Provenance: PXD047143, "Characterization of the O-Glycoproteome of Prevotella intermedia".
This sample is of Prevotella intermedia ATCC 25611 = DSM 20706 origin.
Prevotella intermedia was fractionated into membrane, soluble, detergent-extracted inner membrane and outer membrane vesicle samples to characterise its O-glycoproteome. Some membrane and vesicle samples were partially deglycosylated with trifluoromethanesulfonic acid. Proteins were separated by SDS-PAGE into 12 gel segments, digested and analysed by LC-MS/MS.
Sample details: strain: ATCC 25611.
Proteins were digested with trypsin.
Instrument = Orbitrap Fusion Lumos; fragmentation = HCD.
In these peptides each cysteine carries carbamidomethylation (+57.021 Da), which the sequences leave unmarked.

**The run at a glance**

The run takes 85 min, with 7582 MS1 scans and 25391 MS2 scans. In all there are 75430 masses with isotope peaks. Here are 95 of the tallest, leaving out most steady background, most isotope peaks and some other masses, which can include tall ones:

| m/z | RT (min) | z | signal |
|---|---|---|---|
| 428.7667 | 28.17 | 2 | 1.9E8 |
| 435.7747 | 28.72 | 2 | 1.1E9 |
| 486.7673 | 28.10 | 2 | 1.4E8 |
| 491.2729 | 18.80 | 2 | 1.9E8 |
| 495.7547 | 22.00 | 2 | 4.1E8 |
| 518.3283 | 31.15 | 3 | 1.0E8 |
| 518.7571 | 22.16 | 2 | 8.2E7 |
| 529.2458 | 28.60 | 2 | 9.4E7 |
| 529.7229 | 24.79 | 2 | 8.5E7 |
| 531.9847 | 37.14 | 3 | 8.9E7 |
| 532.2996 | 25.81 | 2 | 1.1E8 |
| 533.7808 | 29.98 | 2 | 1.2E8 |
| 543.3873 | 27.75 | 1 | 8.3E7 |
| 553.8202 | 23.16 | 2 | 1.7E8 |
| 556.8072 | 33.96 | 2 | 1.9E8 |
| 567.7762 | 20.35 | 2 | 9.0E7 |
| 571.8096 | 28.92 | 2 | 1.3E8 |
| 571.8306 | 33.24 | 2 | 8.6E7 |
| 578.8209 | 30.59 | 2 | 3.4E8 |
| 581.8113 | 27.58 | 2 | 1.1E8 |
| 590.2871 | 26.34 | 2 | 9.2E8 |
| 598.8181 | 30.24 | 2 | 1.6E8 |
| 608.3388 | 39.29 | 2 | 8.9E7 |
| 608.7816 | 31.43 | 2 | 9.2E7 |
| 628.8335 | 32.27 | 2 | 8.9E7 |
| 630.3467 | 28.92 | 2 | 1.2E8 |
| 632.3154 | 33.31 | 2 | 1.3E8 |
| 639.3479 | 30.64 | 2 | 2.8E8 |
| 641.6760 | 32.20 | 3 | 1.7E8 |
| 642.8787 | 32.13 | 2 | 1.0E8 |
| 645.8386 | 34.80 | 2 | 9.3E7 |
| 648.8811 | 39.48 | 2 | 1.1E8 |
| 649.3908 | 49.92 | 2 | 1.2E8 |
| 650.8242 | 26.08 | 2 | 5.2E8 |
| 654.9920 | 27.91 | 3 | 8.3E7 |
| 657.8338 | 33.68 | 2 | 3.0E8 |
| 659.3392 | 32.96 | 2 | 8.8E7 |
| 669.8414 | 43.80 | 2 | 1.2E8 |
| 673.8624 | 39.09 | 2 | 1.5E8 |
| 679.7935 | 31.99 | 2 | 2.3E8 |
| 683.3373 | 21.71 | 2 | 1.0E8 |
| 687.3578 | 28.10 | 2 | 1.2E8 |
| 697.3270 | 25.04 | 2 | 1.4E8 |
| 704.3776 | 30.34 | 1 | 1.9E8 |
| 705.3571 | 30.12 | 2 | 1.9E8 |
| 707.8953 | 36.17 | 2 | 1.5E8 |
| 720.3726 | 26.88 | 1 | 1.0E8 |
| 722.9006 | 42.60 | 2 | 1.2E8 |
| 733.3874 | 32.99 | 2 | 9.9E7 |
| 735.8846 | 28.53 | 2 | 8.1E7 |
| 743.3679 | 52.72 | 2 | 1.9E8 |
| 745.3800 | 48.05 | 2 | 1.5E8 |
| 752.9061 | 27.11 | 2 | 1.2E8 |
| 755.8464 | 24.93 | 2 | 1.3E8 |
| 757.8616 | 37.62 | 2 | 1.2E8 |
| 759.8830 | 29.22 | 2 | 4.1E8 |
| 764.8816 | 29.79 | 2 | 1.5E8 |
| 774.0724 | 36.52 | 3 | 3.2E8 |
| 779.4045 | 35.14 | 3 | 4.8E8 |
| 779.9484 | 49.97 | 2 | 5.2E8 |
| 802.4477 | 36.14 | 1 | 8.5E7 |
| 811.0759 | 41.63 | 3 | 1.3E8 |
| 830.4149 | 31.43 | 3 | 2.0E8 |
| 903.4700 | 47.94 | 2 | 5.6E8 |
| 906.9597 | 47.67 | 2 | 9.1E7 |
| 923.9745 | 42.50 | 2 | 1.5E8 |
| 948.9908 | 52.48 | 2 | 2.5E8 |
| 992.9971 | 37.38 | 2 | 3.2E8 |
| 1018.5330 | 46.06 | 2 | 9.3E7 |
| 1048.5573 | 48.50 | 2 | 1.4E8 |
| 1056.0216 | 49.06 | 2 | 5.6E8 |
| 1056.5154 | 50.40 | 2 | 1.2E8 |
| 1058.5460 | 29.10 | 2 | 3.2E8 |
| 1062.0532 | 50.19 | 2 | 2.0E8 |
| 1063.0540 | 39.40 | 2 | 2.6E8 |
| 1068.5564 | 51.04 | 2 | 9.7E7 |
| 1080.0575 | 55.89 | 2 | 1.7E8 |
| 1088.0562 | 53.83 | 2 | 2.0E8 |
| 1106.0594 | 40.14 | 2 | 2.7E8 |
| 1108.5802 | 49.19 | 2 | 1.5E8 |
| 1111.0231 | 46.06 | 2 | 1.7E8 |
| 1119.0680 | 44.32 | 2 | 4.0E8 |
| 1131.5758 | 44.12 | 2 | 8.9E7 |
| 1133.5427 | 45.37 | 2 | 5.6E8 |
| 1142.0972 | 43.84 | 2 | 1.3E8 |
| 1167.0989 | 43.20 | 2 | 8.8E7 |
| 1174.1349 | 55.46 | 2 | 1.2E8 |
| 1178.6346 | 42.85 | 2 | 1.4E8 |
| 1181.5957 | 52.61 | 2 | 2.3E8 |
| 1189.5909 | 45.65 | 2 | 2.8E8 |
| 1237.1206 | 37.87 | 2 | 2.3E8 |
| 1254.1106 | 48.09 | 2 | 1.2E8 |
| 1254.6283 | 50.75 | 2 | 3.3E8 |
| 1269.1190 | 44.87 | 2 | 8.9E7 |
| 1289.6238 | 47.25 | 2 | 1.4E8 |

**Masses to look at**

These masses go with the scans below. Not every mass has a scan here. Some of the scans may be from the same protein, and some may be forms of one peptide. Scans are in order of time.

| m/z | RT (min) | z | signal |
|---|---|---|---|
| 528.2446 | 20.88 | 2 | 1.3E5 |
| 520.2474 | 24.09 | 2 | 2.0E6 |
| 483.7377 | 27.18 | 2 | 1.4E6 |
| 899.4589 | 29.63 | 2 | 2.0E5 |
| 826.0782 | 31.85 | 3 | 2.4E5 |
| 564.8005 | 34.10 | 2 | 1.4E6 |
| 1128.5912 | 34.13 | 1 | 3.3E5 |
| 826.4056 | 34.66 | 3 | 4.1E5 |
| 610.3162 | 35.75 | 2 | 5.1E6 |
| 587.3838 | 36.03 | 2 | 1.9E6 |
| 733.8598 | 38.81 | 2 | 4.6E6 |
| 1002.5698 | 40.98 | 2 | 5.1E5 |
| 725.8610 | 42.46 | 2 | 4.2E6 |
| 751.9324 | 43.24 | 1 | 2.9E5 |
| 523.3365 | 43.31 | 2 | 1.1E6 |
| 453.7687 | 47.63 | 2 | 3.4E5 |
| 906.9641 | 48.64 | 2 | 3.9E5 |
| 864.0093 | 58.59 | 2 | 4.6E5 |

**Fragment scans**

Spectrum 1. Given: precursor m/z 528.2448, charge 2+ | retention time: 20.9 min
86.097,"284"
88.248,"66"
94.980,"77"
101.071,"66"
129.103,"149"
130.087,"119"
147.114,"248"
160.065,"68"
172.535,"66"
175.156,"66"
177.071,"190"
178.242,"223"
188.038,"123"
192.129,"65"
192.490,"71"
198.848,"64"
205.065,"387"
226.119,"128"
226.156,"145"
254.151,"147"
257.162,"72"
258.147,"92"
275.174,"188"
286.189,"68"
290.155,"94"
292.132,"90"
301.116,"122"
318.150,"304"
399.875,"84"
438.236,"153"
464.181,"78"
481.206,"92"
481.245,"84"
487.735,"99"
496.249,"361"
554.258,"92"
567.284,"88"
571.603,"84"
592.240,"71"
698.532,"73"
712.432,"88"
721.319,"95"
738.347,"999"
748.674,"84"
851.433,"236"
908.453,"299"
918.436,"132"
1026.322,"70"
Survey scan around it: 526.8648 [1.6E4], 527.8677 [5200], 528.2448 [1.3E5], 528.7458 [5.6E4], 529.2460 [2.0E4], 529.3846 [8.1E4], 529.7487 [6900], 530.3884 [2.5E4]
Annotation:
147.114 → y1 +K
275.174 → y2 +Q
438.236 → y3 +Y
567.284 → y4 +E
738.347 → y6 +GN
851.433 → y7 +I
908.453 → y8 +G
205.065 → b2 +M[+15.9949]G
318.150 → b3 +I
129.103 → y1-H2O
130.087 → y1-NH3
257.162 → y2-H2O
258.147 → y2-NH3
721.319 → y6-NH3
254.151 → b3-CH4SO
554.258 → b6-CH4SO
177.071 → a2
290.155 → a3
496.249 → parent-CH4SO++
292.132 → internal YQ
301.116 → internal GNE
464.181 → internal GNEY
86.097 → Imm-L/I
101.071 → Imm-Q
Leading candidate: M[+15.9949]GIGNEYQK
Estimated probability: 99%
Source protein: Peptidyl-tRNA hydrolase (pth, A0A0H5B5N4)

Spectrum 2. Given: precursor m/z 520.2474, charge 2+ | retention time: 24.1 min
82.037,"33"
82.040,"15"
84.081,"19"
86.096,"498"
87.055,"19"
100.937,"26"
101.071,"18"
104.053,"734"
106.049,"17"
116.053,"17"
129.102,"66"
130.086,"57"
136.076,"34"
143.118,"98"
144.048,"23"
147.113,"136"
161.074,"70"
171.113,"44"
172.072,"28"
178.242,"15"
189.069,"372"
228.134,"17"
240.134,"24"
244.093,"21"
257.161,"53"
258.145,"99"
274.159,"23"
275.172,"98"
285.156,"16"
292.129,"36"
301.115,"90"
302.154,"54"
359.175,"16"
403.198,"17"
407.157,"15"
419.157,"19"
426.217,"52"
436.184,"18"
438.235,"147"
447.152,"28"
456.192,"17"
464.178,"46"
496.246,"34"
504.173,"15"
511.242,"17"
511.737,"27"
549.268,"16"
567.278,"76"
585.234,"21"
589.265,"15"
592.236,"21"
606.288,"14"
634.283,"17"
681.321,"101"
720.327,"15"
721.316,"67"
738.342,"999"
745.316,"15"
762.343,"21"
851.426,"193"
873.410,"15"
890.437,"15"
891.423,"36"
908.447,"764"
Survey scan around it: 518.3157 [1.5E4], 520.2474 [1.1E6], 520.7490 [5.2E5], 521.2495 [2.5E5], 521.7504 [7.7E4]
Against scan 1, the neutral mass is about 15.99 Da lighter. Recurring here: that scan's y1, y2, y3, y4, y6, y7 and y8. Moved by the same mass: that scan's b2 to 189.069, b3 to 302.154.
Annotation:
147.113 → y1 +K
275.172 → y2 +Q
438.235 → y3 +Y
567.278 → y4 +E
681.321 → y5 +N
738.342 → y6 +G
851.426 → y7 +I
426.217 → y7++
908.447 → y8 +G
189.069 → b2 +MG
302.154 → b3 +I
359.175 → b4 +G
129.102 → y1-H2O
130.086 → y1-NH3
257.161 → y2-H2O
258.145 → y2-NH3
549.268 → y4-H2O
720.327 → y6-H2O
721.316 → y6-NH3
890.437 → y8-H2O
891.423 → y8-NH3
456.192 → b5-NH3
585.234 → b6-NH3
161.074 → a2
274.159 → a3
511.242 → parent-H2O++
511.737 → parent-NH3++
143.118 → internal GI-CO
171.113 → internal GI
172.072 → internal GN
228.134 → internal GIG
244.093 → internal NE
285.156 → internal IGN
292.129 → internal YQ
301.115 → internal GNE
407.157 → internal NEY
464.178 → internal GNEY
84.081 → Imm-K-NH3
86.096 → Imm-L/I
87.055 → Imm-N
101.071 → Imm-Q
104.053 → Imm-M
136.076 → Imm-Y
Leading candidate: MGIGNEYQK
Estimated probability: 99%
Source protein: Peptidyl-tRNA hydrolase (pth, A0A0H5B5N4)

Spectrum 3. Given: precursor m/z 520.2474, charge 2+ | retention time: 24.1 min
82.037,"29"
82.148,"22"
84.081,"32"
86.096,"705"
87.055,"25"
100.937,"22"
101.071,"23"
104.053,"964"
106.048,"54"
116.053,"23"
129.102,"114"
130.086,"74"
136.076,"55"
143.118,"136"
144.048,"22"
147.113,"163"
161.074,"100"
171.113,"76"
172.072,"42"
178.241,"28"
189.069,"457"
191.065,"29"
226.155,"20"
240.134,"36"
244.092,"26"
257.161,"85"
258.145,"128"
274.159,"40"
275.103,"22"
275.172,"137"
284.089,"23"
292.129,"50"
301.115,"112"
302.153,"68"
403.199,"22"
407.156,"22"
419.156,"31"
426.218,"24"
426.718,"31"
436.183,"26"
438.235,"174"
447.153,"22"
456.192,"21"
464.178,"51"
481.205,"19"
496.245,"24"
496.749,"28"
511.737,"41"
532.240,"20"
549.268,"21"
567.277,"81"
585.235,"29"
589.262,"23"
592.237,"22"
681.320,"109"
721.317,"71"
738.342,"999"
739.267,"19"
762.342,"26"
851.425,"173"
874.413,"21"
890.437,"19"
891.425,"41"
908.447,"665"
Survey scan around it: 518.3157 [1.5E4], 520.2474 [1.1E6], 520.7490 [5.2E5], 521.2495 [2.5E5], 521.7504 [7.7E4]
The same precursor as scan 2 and at about the same time. The peaks in common include that scan's y2, y3, y4, y5, y6, y7, y7++ and y8.
Annotation:
147.113 → y1 +K
275.172 → y2 +Q
438.235 → y3 +Y
567.277 → y4 +E
681.320 → y5 +N
738.342 → y6 +G
851.425 → y7 +I
426.218 → y7++
908.447 → y8 +G
189.069 → b2 +MG
302.153 → b3 +I
129.102 → y1-H2O
130.086 → y1-NH3
257.161 → y2-H2O
258.145 → y2-NH3
549.268 → y4-H2O
721.317 → y6-NH3
890.437 → y8-H2O
891.425 → y8-NH3
456.192 → b5-NH3
585.235 → b6-NH3
161.074 → a2
274.159 → a3
511.737 → parent-NH3++
143.118 → internal GI-CO
171.113 → internal GI
172.072 → internal GN
244.092 → internal NE
292.129 → internal YQ
301.115 → internal GNE
407.156 → internal NEY
464.178 → internal GNEY
84.081 → Imm-K-NH3
86.096 → Imm-L/I
87.055 → Imm-N
101.071 → Imm-Q
104.053 → Imm-M
136.076 → Imm-Y
Leading candidate: MGIGNEYQK
Estimated probability: 99%
Source protein: Peptidyl-tRNA hydrolase (pth, A0A0H5B5N4)

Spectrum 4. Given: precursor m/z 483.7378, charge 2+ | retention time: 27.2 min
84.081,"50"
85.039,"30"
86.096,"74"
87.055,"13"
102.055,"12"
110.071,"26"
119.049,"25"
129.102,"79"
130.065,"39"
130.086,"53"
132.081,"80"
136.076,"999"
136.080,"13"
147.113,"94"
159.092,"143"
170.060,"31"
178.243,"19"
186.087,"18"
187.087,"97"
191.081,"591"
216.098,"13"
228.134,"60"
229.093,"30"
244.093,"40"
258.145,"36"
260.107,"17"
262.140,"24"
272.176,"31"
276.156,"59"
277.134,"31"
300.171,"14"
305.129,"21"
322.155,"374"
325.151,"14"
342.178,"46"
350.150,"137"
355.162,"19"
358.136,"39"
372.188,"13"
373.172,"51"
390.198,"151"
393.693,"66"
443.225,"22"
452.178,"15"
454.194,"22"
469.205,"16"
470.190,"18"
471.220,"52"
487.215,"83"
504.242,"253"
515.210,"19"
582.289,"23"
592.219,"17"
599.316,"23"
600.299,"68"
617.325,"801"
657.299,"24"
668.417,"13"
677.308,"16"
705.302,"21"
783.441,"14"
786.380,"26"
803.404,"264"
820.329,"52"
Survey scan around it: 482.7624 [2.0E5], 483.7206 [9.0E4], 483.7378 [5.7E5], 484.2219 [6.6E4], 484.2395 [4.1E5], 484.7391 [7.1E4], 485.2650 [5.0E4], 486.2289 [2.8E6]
Annotation:
147.113 → y1 +K
276.156 → y2 +E
390.198 → y3 +N
504.242 → y4 +N
617.325 → y5 +L
803.404 → y6 +W
350.150 → b2 +YW
129.102 → y1-H2O
130.086 → y1-NH3
258.145 → y2-H2O
372.188 → y3-H2O
373.172 → y3-NH3
487.215 → y4-NH3
599.316 → y5-H2O
600.299 → y5-NH3
786.380 → y6-NH3
393.693 → y6-NH3++
322.155 → a2
216.098 → internal NE-CO
228.134 → internal LN
229.093 → internal NN
244.093 → internal NE
272.176 → internal WL-CO
300.171 → internal WL
342.178 → internal LNN
358.136 → internal NNE
471.220 → internal LNNE
84.081 → Imm-K-NH3
86.096 → Imm-L/I
87.055 → Imm-N
102.055 → Imm-E
136.076 → Imm-Y
159.092 → Imm-W
Leading candidate: YWLNNEK
Estimated probability: 99%
Source protein: Peptidyl-tRNA hydrolase (pth, A0A0H5B5N4)

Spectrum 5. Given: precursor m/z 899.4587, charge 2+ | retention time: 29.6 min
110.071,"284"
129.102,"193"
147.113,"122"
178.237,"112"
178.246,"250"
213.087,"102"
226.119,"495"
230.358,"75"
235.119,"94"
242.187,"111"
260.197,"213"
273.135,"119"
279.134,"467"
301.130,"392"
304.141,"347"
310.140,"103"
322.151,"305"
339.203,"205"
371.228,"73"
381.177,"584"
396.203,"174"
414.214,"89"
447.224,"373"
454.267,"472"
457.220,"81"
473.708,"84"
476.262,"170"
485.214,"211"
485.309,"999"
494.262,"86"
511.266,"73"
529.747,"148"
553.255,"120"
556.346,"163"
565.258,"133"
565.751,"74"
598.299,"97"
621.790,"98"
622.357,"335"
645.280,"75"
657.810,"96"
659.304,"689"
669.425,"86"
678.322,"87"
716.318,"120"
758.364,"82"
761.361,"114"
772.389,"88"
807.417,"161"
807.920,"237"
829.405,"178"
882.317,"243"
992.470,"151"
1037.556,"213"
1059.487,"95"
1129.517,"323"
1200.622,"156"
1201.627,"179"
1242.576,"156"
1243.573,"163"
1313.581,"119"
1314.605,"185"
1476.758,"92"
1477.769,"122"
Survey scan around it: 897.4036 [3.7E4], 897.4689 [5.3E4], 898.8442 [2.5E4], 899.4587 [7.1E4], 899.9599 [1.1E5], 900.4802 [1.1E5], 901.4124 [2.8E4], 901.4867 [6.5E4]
Annotation:
147.113 → y1 +K
260.197 → y2 +L
485.309 → y4 +PQ
556.346 → y5 +A
669.425 → y6 +L
1037.556 → y9 +HCA
1200.622 → y10 +Y
1476.758 → y12 +YL
807.417 → y13++ +H
322.151 → b3 +SPH
485.214 → b4 +Y
598.299 → b5 +L
761.361 → b6 +Y
1242.576 → b10
621.790 → b10++
129.102 → y1-H2O
242.187 → y2-H2O
371.228 → y3-NH3
304.141 → b3-H2O
457.220 → a4
339.203 → internal PQL
414.214 → internal HYL
511.266 → internal PHYL
110.071 → Imm-H
807.920 → y13++ isotope
1201.627 → y10 isotope
1243.573 → b10 isotope
1477.769 → y12 isotope
Leading candidate: SPHYLYHCALAPQLK
Estimated probability: 65%
Runners-up: SPHYLYHCAIAPQLK (30%)
Mass alone cannot separate the I and L versions.
Source protein: Alpha-amylase (CTM53_08420, A0A2D3NFJ6)

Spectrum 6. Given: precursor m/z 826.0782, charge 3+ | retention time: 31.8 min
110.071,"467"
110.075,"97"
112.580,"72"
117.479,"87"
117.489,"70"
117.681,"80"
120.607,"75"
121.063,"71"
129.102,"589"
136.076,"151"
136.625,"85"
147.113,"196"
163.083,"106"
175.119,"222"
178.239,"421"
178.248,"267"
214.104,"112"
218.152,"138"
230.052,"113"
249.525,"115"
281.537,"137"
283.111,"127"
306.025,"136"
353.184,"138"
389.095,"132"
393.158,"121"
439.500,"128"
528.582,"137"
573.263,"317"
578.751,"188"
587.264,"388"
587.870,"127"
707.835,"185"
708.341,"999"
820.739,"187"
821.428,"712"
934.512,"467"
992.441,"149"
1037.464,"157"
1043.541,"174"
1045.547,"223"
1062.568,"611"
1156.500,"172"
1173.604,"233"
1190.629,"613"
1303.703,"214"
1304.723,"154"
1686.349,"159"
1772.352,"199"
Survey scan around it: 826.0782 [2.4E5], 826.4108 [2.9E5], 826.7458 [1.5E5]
Annotation:
175.119 → y1 +R
708.341 → y6
821.428 → y7 +I
934.512 → y8 +L
1062.568 → y9 +Q
1190.629 → y10 +Q
1303.703 → y11 +I
587.264 → b13++
707.835 → b15++ +IQ
1045.547 → y9-NH3
1173.604 → y10-NH3
1156.500 → b13-NH3
578.751 → b13-NH3++
110.071 → Imm-H
136.076 → Imm-Y
Leading candidate: ANGSNGGHNGLGHIQQLIGQNYAR
Estimated probability: 90%
Source protein: Peptidyl-tRNA hydrolase (pth, A0A0H5B5N4)

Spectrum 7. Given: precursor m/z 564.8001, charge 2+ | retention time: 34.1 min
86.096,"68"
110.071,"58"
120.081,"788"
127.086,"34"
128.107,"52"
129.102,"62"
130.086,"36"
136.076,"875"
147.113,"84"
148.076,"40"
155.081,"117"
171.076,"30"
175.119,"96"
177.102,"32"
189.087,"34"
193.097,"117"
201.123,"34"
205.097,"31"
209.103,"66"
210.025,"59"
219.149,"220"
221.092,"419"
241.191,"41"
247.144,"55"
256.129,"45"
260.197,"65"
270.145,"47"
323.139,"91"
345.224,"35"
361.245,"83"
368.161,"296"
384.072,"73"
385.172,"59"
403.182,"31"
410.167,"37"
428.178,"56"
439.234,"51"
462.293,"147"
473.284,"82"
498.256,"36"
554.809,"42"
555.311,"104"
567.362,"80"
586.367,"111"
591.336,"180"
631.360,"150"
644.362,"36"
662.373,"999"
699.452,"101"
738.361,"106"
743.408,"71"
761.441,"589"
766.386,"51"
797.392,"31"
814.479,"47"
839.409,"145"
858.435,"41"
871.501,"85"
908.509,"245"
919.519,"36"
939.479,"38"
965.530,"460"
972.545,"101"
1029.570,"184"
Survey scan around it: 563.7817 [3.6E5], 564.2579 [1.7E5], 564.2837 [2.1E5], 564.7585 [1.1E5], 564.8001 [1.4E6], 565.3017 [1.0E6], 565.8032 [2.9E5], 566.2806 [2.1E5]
Annotation:
147.113 → y1 +K
260.197 → y2 +L
361.245 → y3 +T
462.293 → y4 +T
591.336 → y5 +E
662.373 → y6 +A
761.441 → y7 +V
908.509 → y8 +F
965.530 → y9 +G
221.092 → b2 +YG
368.161 → b3 +F
129.102 → y1-H2O
130.086 → y1-NH3
644.362 → y6-H2O
193.097 → a2
177.102 → internal GF-CO
205.097 → internal GF
219.149 → internal FV-CO
247.144 → internal FV
403.182 → internal AETT
86.096 → Imm-L/I
120.081 → Imm-F
136.076 → Imm-Y
Leading candidate: YGFVAETTLK
Estimated probability: 99%
Source protein: Peptidyl-tRNA hydrolase (pth, A0A0H5B5N4)

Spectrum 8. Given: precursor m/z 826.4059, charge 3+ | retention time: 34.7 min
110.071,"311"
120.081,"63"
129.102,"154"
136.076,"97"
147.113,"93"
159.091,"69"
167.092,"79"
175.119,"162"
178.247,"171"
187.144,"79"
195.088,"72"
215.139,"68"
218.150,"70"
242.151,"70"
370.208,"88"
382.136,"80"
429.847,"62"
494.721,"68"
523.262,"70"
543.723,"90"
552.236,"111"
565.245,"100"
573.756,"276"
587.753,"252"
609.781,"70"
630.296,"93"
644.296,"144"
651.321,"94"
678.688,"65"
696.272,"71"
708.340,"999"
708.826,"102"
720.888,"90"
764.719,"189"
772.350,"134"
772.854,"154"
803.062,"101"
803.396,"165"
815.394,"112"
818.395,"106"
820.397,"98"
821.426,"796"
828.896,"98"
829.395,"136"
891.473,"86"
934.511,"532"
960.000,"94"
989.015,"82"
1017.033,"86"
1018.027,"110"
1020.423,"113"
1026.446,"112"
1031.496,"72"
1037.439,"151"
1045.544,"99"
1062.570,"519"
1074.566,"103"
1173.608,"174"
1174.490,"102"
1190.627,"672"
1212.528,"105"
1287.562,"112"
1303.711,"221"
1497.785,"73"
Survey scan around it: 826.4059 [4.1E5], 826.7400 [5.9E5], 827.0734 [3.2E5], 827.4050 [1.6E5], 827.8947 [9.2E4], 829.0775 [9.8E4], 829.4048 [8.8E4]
Compared with scan 6, this peptide measures about 0.98 Da heavier. Recurring here: scan 6's y1, y6, y7, y8, y9, y10 and y11. Moved by the same mass, divided by the ion's charge: scan 6's b13++ to 587.753.
Annotation:
175.119 → y1 +R
523.262 → y4 +NYA
651.321 → y5 +Q
708.340 → y6 +G
821.426 → y7 +I
934.511 → y8 +L
1062.570 → y9 +Q
1190.627 → y10 +Q
1303.711 → y11 +I
720.888 → y12++ +H
1497.785 → y13 +G
891.473 → y16++ +NGL
960.000 → y17++ +H
1017.033 → y19++ +GG
696.272 → b8
1037.439 → b12
1174.490 → b13 +H
587.753 → b13++
644.296 → b14++ +I
772.350 → b16++ +QQ
828.896 → b17++ +L
1045.544 → y9-NH3
1173.608 → y10-NH3
820.397 → parent-H2O+++
167.092 → internal GH-CO
195.088 → internal GH
242.151 → internal IQ
370.208 → internal IQQ
110.071 → Imm-H
136.076 → Imm-Y
772.854 → b16++ isotope
829.395 → b17++ isotope
Leading candidate: AN[+0.9840]GSNGGHNGLGHIQQLIGQNYAR
Estimated probability: 65%
Runners-up: ANGSN[+0.9840]GGHNGLGHIQQLIGQNYAR (30%)
Positional isomers that this scan does not fully resolve.
Source protein: Peptidyl-tRNA hydrolase (pth, A0A0H5B5N4)

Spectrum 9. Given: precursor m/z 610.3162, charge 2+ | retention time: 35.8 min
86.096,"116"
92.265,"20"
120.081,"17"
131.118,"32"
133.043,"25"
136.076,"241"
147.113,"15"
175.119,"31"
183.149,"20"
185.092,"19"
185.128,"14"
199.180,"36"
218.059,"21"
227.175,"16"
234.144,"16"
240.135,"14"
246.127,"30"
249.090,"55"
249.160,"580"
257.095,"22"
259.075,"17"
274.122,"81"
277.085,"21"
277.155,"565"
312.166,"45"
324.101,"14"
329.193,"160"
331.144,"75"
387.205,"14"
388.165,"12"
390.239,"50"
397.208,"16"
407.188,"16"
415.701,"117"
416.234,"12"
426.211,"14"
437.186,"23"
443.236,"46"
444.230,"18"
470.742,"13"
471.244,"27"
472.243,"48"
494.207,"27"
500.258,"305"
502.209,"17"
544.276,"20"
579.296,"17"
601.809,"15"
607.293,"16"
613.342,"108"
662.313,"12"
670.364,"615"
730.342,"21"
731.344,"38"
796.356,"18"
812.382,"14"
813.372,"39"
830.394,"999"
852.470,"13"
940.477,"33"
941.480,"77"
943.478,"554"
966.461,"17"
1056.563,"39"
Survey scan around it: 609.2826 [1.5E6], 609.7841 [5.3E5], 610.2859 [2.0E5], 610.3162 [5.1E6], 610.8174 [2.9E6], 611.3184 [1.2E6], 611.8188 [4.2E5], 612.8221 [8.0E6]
Annotation:
175.119 → y1 +R
329.193 → y3 +PG
443.236 → y4 +N
500.258 → y5 +G
613.342 → y6 +L
670.364 → y7 +G
830.394 → y8 +C
415.701 → y8++
943.478 → y9 +I
472.243 → y9++
1056.563 → y10 +L
277.155 → b2 +YL
390.239 → b3 +I
607.293 → b5 +CG
312.166 → y3-NH3
426.211 → y4-NH3
813.372 → y8-NH3
407.188 → y8-NH3++
249.160 → a2
579.296 → a5
601.809 → parent-NH3++
199.180 → internal LI-CO
218.059 → internal CG
227.175 → internal LI
246.127 → internal IC-CO
274.122 → internal IC
331.144 → internal ICG
387.205 → internal LIC
388.165 → internal CGLG
444.230 → internal LICG
86.096 → Imm-L/I
133.043 → Imm-C(cam)
136.076 → Imm-Y
Leading candidate: YLICGLGNPGR
Estimated probability: 99%
Source protein: Peptidyl-tRNA hydrolase (pth, A0A0H5B5N4)
Probable co-eluting peptide: M[+15.9949]EPIGEFYSK (2+), giving y1 147.113, y2 234.144, b2 277.085, y3 397.208, y4 544.276, y6 730.342, y8 940.477

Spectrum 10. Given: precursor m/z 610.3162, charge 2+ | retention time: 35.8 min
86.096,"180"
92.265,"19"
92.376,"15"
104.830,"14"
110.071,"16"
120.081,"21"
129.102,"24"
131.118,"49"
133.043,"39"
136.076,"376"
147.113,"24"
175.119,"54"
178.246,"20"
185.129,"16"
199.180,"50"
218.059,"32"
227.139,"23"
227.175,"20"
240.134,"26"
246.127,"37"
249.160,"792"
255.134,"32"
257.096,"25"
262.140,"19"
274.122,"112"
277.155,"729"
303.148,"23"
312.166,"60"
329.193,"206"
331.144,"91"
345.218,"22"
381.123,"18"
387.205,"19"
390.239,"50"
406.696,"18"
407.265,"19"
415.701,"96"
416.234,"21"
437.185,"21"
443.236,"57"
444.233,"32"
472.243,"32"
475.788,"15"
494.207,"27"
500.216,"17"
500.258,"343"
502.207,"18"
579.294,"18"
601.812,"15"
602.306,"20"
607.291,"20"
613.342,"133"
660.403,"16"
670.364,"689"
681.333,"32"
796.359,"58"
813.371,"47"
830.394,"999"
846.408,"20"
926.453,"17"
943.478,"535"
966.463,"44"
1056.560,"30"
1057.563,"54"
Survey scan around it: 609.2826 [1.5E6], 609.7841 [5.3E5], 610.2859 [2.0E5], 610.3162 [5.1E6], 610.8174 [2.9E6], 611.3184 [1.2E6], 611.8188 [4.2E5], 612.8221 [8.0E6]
The same precursor as scan 9 and at about the same time. Shared peaks include that scan's y5, y6, y7, y8, y8++, y9, y9++ and y10.
Annotation:
175.119 → y1 +R
329.193 → y3 +PG
443.236 → y4 +N
500.258 → y5 +G
613.342 → y6 +L
670.364 → y7 +G
830.394 → y8 +C
415.701 → y8++
943.478 → y9 +I
472.243 → y9++
1056.560 → y10 +L
277.155 → b2 +YL
390.239 → b3 +I
607.291 → b5 +CG
312.166 → y3-NH3
813.371 → y8-NH3
926.453 → y9-NH3
249.160 → a2
579.294 → a5
199.180 → internal LI-CO
218.059 → internal CG
227.175 → internal LI
246.127 → internal IC-CO
274.122 → internal IC
331.144 → internal ICG
387.205 → internal LIC
86.096 → Imm-L/I
133.043 → Imm-C(cam)
136.076 → Imm-Y
Leading candidate: YLICGLGNPGR
Estimated probability: 99%
Source protein: Peptidyl-tRNA hydrolase (pth, A0A0H5B5N4)

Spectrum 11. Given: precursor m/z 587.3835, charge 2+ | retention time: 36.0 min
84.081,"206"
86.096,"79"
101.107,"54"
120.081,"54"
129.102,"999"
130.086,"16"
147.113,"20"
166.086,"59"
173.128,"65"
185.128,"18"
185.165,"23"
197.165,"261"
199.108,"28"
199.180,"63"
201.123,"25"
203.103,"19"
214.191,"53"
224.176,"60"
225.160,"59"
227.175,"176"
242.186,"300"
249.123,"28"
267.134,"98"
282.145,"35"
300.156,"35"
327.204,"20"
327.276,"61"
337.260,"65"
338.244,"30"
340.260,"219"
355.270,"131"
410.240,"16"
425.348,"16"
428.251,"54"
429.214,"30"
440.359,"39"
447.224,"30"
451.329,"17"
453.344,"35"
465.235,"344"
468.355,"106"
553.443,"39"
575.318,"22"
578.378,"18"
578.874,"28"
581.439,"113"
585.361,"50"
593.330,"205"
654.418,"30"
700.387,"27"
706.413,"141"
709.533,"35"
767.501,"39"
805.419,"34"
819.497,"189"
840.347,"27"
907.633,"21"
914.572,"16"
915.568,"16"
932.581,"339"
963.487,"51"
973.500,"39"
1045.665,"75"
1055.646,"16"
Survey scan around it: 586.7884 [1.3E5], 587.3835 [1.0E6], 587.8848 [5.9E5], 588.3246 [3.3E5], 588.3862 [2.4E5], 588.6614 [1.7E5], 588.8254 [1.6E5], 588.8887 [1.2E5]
Annotation:
166.086 → y1 +F
267.134 → y2 +T
465.235 → y4 +PT
593.330 → y5 +K
706.413 → y6 +L
819.497 → y7 +L
932.581 → y8 +I
1045.665 → y9 +I
242.186 → b2 +KI
355.270 → b3 +I
468.355 → b4 +L
581.439 → b5 +L
709.533 → b6 +K
907.633 → b8 +PT
249.123 → y2-H2O
447.224 → y4-H2O
575.318 → y5-H2O
914.572 → y8-H2O
224.176 → b2-H2O
225.160 → b2-NH3
337.260 → b3-H2O
338.244 → b3-NH3
451.329 → b4-NH3
101.107 → a1
214.191 → a2
327.276 → a3
440.359 → a4
553.443 → a5
578.378 → parent-H2O++
578.874 → parent-NH3++
199.108 → internal PT
199.180 → internal II-CO
203.103 → internal TT
227.175 → internal II
282.145 → internal PTT-H2O
300.156 → internal PTT
327.204 → internal KPT
340.260 → internal IIL
428.251 → internal KPTT
453.344 → internal IILL
84.081 → Imm-K-NH3
86.096 → Imm-L/I
120.081 → Imm-F
915.568 → y8-H2O isotope
Leading candidate: KIILLKPTTF
Estimated probability: 99%
Source protein: Peptidyl-tRNA hydrolase (pth, A0A0H5B5N4)

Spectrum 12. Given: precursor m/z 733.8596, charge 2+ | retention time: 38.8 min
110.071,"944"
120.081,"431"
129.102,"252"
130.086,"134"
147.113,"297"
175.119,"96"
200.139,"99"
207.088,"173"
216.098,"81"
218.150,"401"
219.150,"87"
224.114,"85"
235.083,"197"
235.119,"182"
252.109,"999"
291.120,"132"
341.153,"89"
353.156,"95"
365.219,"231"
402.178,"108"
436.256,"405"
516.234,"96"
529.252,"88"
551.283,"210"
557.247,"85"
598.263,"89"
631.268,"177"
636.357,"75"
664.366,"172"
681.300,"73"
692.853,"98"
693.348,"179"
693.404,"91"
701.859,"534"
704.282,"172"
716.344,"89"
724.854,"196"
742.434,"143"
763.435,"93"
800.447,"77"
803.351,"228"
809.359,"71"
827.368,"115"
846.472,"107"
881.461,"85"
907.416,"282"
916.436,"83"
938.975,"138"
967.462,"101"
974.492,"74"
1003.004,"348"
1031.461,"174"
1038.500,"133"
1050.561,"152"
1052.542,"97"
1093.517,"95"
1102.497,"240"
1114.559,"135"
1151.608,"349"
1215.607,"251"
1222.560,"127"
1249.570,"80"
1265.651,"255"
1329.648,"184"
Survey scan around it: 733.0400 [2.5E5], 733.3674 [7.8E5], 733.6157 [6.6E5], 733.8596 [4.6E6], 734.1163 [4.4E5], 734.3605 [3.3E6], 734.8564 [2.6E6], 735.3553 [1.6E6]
Annotation:
147.113 → y1 +K
218.150 → y2 +A
365.219 → y3 +F
436.256 → y4 +A
551.283 → y5 +D
664.366 → y6 +L
763.435 → y7 +V
1114.559 → y10 +GFM[+15.9949]
1215.607 → y11 +T
1329.648 → y12 +N
252.109 → b2 +HN
353.156 → b3 +T
557.247 → b5 +GF
704.282 → b6 +M[+15.9949]
803.351 → b7 +V
402.178 → b7++
916.436 → b8 +L
1031.461 → b9 +D
516.234 → b9++
1102.497 → b10 +A
1249.570 → b11 +F
129.102 → y1-H2O
130.086 → y1-NH3
200.139 → y2-H2O
846.472 → y8-CH4SO
1050.561 → y10-CH4SO
1151.608 → y11-CH4SO
1265.651 → y12-CH4SO
235.083 → b2-NH3
967.462 → b9-CH4SO
1038.500 → b10-CH4SO
224.114 → a2
529.252 → a5
701.859 → parent-CH4SO++
724.854 → parent-H2O++
216.098 → internal NT
110.071 → Imm-H
120.081 → Imm-F
Leading candidate: HNTGFM[+15.9949]VLDAFAK
Estimated probability: 99%
Source protein: Peptidyl-tRNA hydrolase (pth, A0A0H5B5N4)
Probable co-eluting peptide: FVESVYIPDEDR (2+), giving y1 175.119, y5 631.268, y7 907.416, y9 1093.517, y10 1222.560

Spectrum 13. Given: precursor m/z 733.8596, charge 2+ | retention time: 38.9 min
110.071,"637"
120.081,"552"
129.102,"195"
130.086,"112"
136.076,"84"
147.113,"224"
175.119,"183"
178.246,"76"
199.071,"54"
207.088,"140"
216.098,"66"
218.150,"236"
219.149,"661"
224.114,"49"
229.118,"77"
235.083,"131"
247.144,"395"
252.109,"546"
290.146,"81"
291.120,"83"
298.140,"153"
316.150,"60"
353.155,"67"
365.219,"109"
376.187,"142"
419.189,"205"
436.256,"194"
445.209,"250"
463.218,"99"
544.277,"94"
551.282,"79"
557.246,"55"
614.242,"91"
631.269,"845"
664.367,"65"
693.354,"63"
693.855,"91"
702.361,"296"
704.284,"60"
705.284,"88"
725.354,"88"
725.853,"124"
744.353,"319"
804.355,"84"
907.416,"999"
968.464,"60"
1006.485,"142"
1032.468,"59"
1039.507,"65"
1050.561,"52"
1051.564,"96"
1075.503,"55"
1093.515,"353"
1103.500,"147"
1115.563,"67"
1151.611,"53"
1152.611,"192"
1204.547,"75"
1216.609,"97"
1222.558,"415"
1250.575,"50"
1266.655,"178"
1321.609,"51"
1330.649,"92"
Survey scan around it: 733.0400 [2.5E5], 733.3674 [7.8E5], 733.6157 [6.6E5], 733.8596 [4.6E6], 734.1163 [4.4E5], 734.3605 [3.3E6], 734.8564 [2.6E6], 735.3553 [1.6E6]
The same precursor as scan 12 and at about the same time. Recurring here: scan 12's b5, b6, y1, y2, y3, y4, y5 and y6.
Annotation:
147.113 → y1 +K
218.150 → y2 +A
365.219 → y3 +F
436.256 → y4 +A
551.282 → y5 +D
664.367 → y6 +L
252.109 → b2 +HN
353.155 → b3 +T
557.246 → b5 +GF
704.284 → b6 +M[+15.9949]
129.102 → y1-H2O
130.086 → y1-NH3
1050.561 → y10-CH4SO
1151.611 → y11-CH4SO
235.083 → b2-NH3
224.114 → a2
110.071 → Imm-H
120.081 → Imm-F
Leading candidate: HNTGFM[+15.9949]VLDAFAK
Estimated probability: 99%
Source protein: Peptidyl-tRNA hydrolase (pth, A0A0H5B5N4)
Probable co-eluting peptide: FVESVYIPDEDR (2+), giving y1 175.119, b2 247.144, y2 290.146, b3 376.187, y3 419.189, b4 463.218, y5 631.269, b6 725.354, y6 744.353, y7 907.416, y8 1006.485, y9 1093.515, y10 1222.558

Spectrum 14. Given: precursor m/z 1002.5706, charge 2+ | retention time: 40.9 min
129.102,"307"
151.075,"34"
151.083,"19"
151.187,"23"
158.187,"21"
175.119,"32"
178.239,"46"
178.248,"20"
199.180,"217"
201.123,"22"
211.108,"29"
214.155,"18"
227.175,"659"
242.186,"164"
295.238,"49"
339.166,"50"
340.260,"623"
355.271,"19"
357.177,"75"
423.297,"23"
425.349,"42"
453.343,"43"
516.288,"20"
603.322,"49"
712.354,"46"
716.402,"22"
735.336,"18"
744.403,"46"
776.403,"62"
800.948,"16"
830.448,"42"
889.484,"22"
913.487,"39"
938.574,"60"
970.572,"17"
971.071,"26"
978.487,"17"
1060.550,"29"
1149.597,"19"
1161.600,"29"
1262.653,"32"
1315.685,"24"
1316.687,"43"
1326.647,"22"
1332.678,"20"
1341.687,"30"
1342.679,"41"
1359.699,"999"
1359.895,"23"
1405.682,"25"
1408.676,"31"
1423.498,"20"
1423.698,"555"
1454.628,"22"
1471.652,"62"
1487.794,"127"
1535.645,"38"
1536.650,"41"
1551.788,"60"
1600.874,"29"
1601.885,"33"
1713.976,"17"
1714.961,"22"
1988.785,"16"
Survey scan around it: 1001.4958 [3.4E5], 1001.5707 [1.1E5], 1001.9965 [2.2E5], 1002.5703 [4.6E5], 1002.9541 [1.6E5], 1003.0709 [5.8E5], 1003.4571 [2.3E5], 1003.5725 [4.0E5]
Annotation:
175.119 → y1 +R
516.288 → y5
603.322 → y6 +S
716.402 → y7 +L
830.448 → y8 +N
1326.647 → y12
1423.698 → y13 +P
712.354 → y13++
1551.788 → y14 +K
776.403 → y14++
889.484 → y16++ +LL
227.175 → b2 +II
340.260 → b3 +L
453.343 → b4 +L
913.487 → y9-CH4SO
1060.550 → y10-CH4SO
1161.600 → y11-CH4SO
1262.653 → y12-CH4SO
1359.699 → y13-CH4SO
1405.682 → y13-H2O
1487.794 → y14-CH4SO
744.403 → y14-CH4SO++
1600.874 → y15-CH4SO
199.180 → a2
425.349 → a4
970.572 → parent-CH4SO++
201.123 → internal LS
242.186 → internal LK
355.271 → internal LLK
971.071 → parent-CH4SO++ isotope
1601.885 → y15-CH4SO isotope
Leading candidate: IILLKPTTFM[+15.9949]NLSGNAVR
Estimated probability: 99%
Source protein: Peptidyl-tRNA hydrolase (pth, A0A0H5B5N4)

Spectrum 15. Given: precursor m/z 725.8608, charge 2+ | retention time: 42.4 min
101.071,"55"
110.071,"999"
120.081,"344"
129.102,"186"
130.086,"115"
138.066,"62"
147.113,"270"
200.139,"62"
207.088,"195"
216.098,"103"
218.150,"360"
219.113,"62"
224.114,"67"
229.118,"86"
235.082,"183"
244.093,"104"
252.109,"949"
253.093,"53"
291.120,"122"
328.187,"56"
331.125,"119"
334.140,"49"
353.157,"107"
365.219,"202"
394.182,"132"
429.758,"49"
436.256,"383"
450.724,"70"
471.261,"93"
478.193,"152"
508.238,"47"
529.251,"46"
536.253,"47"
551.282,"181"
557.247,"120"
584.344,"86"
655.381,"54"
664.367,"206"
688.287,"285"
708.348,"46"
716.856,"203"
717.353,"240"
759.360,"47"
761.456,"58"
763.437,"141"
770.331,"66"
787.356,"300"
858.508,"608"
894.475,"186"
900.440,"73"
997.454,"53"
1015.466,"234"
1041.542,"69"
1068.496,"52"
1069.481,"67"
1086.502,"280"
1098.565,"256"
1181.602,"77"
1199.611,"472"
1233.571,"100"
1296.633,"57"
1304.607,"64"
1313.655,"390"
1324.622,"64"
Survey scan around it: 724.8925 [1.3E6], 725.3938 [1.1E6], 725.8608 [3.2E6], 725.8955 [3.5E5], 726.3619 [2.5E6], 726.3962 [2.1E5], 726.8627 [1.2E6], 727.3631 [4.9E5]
Against scan 12, this peptide measures about 16.00 Da lighter. Shared peaks include that scan's b5, y1, y2, y3, y4, y5, y6 and y7. Moved by the same mass, divided by the ion's charge: scan 12's b6 to 688.287, b7 to 787.356, b7++ to 394.182, b8 to 900.440, b9 to 1015.466.
Annotation:
147.113 → y1 +K
218.150 → y2 +A
365.219 → y3 +F
436.256 → y4 +A
551.282 → y5 +D
664.367 → y6 +L
763.437 → y7 +V
894.475 → y8 +M
1041.542 → y9 +F
1098.565 → y10 +G
1199.611 → y11 +T
1313.655 → y12 +N
252.109 → b2 +HN
353.157 → b3 +T
557.247 → b5 +GF
688.287 → b6 +M
787.356 → b7 +V
394.182 → b7++
900.440 → b8 +L
450.724 → b8++
1015.466 → b9 +D
508.238 → b9++
1086.502 → b10 +A
1233.571 → b11 +F
1304.607 → b12 +A
129.102 → y1-H2O
130.086 → y1-NH3
200.139 → y2-H2O
1181.602 → y11-H2O
1296.633 → y12-NH3
235.082 → b2-NH3
770.331 → b7-NH3
997.454 → b9-H2O
1068.496 → b10-H2O
1069.481 → b10-NH3
224.114 → a2
529.251 → a5
759.360 → a7
716.856 → parent-H2O++
717.353 → parent-NH3++
216.098 → internal NT
219.113 → internal AF
229.118 → internal LD
328.187 → internal VLD
334.140 → internal DAF
110.071 → Imm-H
120.081 → Imm-F
Leading candidate: HNTGFMVLDAFAK
Estimated probability: 99%
Source protein: Peptidyl-tRNA hydrolase (pth, A0A0H5B5N4)

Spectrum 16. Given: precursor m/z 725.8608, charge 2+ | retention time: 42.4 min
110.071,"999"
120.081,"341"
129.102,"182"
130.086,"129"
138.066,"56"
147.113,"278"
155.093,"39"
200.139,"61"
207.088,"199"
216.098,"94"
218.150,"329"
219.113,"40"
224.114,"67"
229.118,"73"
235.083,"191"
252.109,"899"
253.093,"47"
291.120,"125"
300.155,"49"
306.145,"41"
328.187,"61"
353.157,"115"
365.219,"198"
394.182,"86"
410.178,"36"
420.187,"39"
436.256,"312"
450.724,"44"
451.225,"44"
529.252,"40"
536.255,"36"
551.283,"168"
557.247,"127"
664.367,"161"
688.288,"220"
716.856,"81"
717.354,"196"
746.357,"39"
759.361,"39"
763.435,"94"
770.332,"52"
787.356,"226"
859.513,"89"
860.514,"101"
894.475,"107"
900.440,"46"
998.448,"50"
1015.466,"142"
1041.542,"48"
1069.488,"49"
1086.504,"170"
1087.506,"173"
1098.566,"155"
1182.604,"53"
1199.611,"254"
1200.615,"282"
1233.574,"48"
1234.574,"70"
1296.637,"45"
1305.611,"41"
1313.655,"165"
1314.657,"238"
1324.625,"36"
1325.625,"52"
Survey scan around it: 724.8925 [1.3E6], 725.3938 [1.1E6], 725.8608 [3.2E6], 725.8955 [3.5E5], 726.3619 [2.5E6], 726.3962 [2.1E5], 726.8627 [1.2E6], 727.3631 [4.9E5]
Same precursor as scan 15 and at about the same time. Recurring here: that scan's y5, y6, y7, y8, y9, y10, y11 and y12.
Annotation:
147.113 → y1 +K
218.150 → y2 +A
365.219 → y3 +F
436.256 → y4 +A
551.283 → y5 +D
664.367 → y6 +L
763.435 → y7 +V
894.475 → y8 +M
1041.542 → y9 +F
1098.566 → y10 +G
1199.611 → y11 +T
1313.655 → y12 +N
252.109 → b2 +HN
353.157 → b3 +T
410.178 → b4 +G
557.247 → b5 +F
688.288 → b6 +M
787.356 → b7 +V
394.182 → b7++
900.440 → b8 +L
450.724 → b8++
1015.466 → b9 +D
1086.504 → b10 +A
1233.574 → b11 +F
129.102 → y1-H2O
130.086 → y1-NH3
200.139 → y2-H2O
1296.637 → y12-NH3
235.083 → b2-NH3
770.332 → b7-NH3
998.448 → b9-NH3
224.114 → a2
529.252 → a5
759.361 → a7
716.856 → parent-H2O++
717.354 → parent-NH3++
216.098 → internal NT
219.113 → internal AF
229.118 → internal LD
300.155 → internal LDA
306.145 → internal TGF
328.187 → internal VLD
420.187 → internal NTGF
110.071 → Imm-H
120.081 → Imm-F
451.225 → b8++ isotope
1087.506 → b10 isotope
1200.615 → y11 isotope
1234.574 → b11 isotope
1314.657 → y12 isotope
Leading candidate: HNTGFMVLDAFAK
Estimated probability: 99%
Source protein: Peptidyl-tRNA hydrolase (pth, A0A0H5B5N4)

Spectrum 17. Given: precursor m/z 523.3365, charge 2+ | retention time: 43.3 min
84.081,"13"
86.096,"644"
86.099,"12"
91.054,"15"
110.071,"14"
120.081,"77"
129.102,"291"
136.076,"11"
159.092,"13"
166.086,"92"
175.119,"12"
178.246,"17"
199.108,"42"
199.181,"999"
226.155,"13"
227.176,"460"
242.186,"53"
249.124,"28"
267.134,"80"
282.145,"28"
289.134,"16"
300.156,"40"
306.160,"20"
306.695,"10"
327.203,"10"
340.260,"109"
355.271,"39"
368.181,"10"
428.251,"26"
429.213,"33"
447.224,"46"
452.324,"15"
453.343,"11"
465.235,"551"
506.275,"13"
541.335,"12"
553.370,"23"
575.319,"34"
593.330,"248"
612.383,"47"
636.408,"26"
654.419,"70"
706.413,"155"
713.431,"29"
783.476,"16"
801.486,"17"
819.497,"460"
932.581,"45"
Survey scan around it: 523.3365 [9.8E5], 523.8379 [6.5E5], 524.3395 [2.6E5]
Relative to scan 11, this peptide measures about 128.09 Da lighter. Recurring here: that scan's y1, y2, y4, y5, y6, y7 and y8. Shifted by that mass: that scan's b3 to 227.176 (b2 here), b4 to 340.260 (b3 here), b5 to 453.343 (b4 here).
Annotation:
166.086 → y1 +F
267.134 → y2 +T
368.181 → y3 +T
465.235 → y4 +P
593.330 → y5 +K
706.413 → y6 +L
819.497 → y7 +L
932.581 → y8 +I
227.176 → b2 +II
340.260 → b3 +L
453.343 → b4 +L
249.124 → y2-H2O
447.224 → y4-H2O
575.319 → y5-H2O
801.486 → y7-H2O
199.181 → a2
199.108 → internal PT
226.155 → internal KP
242.186 → internal LK
282.145 → internal PTT-H2O
300.156 → internal PTT
327.203 → internal KPT
355.271 → internal LLK
428.251 → internal KPTT
452.324 → internal LLKP
84.081 → Imm-K-NH3
86.096 → Imm-L/I
120.081 → Imm-F
Leading candidate: IILLKPTTF
Estimated probability: 99%
Source protein: Peptidyl-tRNA hydrolase (pth, A0A0H5B5N4)

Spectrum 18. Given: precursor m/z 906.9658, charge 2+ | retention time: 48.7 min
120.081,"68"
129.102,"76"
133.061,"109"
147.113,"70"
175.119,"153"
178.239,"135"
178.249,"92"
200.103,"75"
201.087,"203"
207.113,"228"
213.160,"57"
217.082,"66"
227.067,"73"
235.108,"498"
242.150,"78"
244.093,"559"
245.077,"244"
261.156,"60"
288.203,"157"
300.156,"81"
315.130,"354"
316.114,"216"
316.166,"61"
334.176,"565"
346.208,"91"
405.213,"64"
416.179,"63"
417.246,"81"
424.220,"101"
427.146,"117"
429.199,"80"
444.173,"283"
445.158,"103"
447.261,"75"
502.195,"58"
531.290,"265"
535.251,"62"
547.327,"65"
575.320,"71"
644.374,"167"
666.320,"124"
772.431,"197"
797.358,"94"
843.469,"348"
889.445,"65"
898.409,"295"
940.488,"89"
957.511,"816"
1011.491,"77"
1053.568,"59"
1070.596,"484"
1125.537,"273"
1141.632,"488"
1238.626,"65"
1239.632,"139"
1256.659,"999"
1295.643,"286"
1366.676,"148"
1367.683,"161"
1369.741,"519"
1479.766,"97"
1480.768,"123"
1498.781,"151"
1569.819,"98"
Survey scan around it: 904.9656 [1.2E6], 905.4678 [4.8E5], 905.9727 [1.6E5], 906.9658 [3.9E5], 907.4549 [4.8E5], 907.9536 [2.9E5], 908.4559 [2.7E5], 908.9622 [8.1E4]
Annotation:
147.113 → y1 +K
261.156 → y2 +N
424.220 → y3 +Y
666.320 → y5 +NQ
797.358 → y6 +M
898.409 → y7 +T
1011.491 → y8 +I
1125.537 → y9 +N
1238.626 → y10 +I
1295.643 → y11 +G
1366.676 → y12 +A
1479.766 → y13 +L
235.108 → b2 +SF
334.176 → b3 +V
447.261 → b4 +L
575.320 → b6 +AG
129.102 → y1-H2O
535.251 → y4-NH3
316.166 → b3-H2O
207.113 → a2
547.327 → a6
242.150 → internal LAG
120.081 → Imm-F
1367.683 → y12 isotope
1480.768 → y13 isotope
Leading candidate: SFVLAGINITMNQYNK
Estimated probability: 99%
Source protein: Peptidyl-tRNA hydrolase (pth, A0A0H5B5N4)
Probable co-eluting peptide: DQAEIDALNAQINELR (2+), giving y1 175.119, b2 244.093, y2 288.203, b3 315.130, y3 417.246, b4 444.173, y4 531.290, y5 644.374, y6 772.431, y7 843.469, y8 957.511, y9 1070.596, y10 1141.632, y11 1256.659, y12 1369.741, y13 1498.781, y14 1569.819

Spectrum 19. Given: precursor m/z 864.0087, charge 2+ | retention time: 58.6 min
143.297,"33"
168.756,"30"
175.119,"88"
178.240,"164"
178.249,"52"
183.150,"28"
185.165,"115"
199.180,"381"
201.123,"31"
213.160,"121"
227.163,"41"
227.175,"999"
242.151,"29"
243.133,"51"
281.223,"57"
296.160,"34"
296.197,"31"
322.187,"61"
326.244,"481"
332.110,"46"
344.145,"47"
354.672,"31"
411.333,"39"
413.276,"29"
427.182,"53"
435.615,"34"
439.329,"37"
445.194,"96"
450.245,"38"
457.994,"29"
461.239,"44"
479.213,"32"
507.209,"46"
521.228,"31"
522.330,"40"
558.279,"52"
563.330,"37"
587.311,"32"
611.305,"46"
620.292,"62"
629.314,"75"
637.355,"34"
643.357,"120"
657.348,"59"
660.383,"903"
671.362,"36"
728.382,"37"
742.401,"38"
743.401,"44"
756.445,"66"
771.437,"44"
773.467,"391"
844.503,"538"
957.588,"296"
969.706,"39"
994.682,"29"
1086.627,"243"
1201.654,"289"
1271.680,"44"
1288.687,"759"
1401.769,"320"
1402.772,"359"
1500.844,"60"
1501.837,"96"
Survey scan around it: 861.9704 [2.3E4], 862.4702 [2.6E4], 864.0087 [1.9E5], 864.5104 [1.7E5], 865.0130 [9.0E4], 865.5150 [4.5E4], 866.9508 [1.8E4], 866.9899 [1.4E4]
Annotation:
175.119 → y1 +R
322.187 → y2 +F
450.245 → y4 +GA
563.330 → y5 +L
660.383 → y6 +P
773.467 → y7 +L
844.503 → y8 +A
957.588 → y9 +L
1086.627 → y10 +E
1201.654 → y11 +D
1288.687 → y12 +S
1401.769 → y13 +I
1500.844 → y14 +V
227.175 → b2 +LL
326.244 → b3 +V
439.329 → b4 +I
643.357 → y6-NH3
756.445 → y7-NH3
199.180 → a2
411.333 → a4
185.165 → internal LV-CO
201.123 → internal IS
213.160 → internal LV
242.151 → internal LGA
243.133 → internal EL
332.110 → internal SDE
413.276 → internal LVIS
445.194 → internal ISDE
1402.772 → y13 isotope
1501.837 → y14 isotope
Leading candidate: LLVISDELALPLGAFR
Estimated probability: 99%
Source protein: Peptidyl-tRNA hydrolase (pth, A0A0H5B5N4)

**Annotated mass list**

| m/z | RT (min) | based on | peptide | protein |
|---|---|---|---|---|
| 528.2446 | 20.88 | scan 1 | M[+15.9949]GIGNEYQK | pth |
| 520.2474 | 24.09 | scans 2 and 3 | MGIGNEYQK | pth |
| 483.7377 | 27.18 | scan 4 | YWLNNEK | pth |
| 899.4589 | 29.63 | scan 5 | SPHYLYHCALAPQLK (I or L uncertain) | Alpha-amylase (A0A2D3NFJ6) |
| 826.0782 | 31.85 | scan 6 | ANGSNGGHNGLGHIQQLIGQNYAR | pth |
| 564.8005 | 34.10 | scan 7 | YGFVAETTLK | pth |
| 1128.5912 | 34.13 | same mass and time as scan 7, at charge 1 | YGFVAETTLK | pth |
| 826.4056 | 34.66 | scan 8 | AN[+0.9840]GSNGGHNGLGHIQQLIGQNYAR (site uncertain) | pth |
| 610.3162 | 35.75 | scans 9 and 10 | YLICGLGNPGR | pth |
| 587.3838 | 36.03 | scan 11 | KIILLKPTTF | pth |
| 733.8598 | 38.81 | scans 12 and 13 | HNTGFM[+15.9949]VLDAFAK | pth |
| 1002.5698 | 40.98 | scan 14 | IILLKPTTFM[+15.9949]NLSGNAVR | pth |
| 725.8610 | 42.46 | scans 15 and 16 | HNTGFMVLDAFAK | pth |
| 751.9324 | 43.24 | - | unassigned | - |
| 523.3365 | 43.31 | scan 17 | IILLKPTTF | pth |
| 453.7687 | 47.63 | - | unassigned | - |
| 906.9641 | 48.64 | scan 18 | SFVLAGINITMNQYNK | pth |
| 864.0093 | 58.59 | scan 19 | LLVISDELALPLGAFR | pth |

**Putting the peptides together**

- Scans 1, 2, 3, 4, 6, 7, 8, 9, 10, 11, 12, 13, 14, 15, 16, 17, 18 and 19: 11 peptides of Peptidyl-tRNA hydrolase (pth, A0A0H5B5N4). These scans cover residues 4-14, 21-33, 44-53, 56-81, 87-102, 105-128, 131-139 and 171-186 of its 190 residues.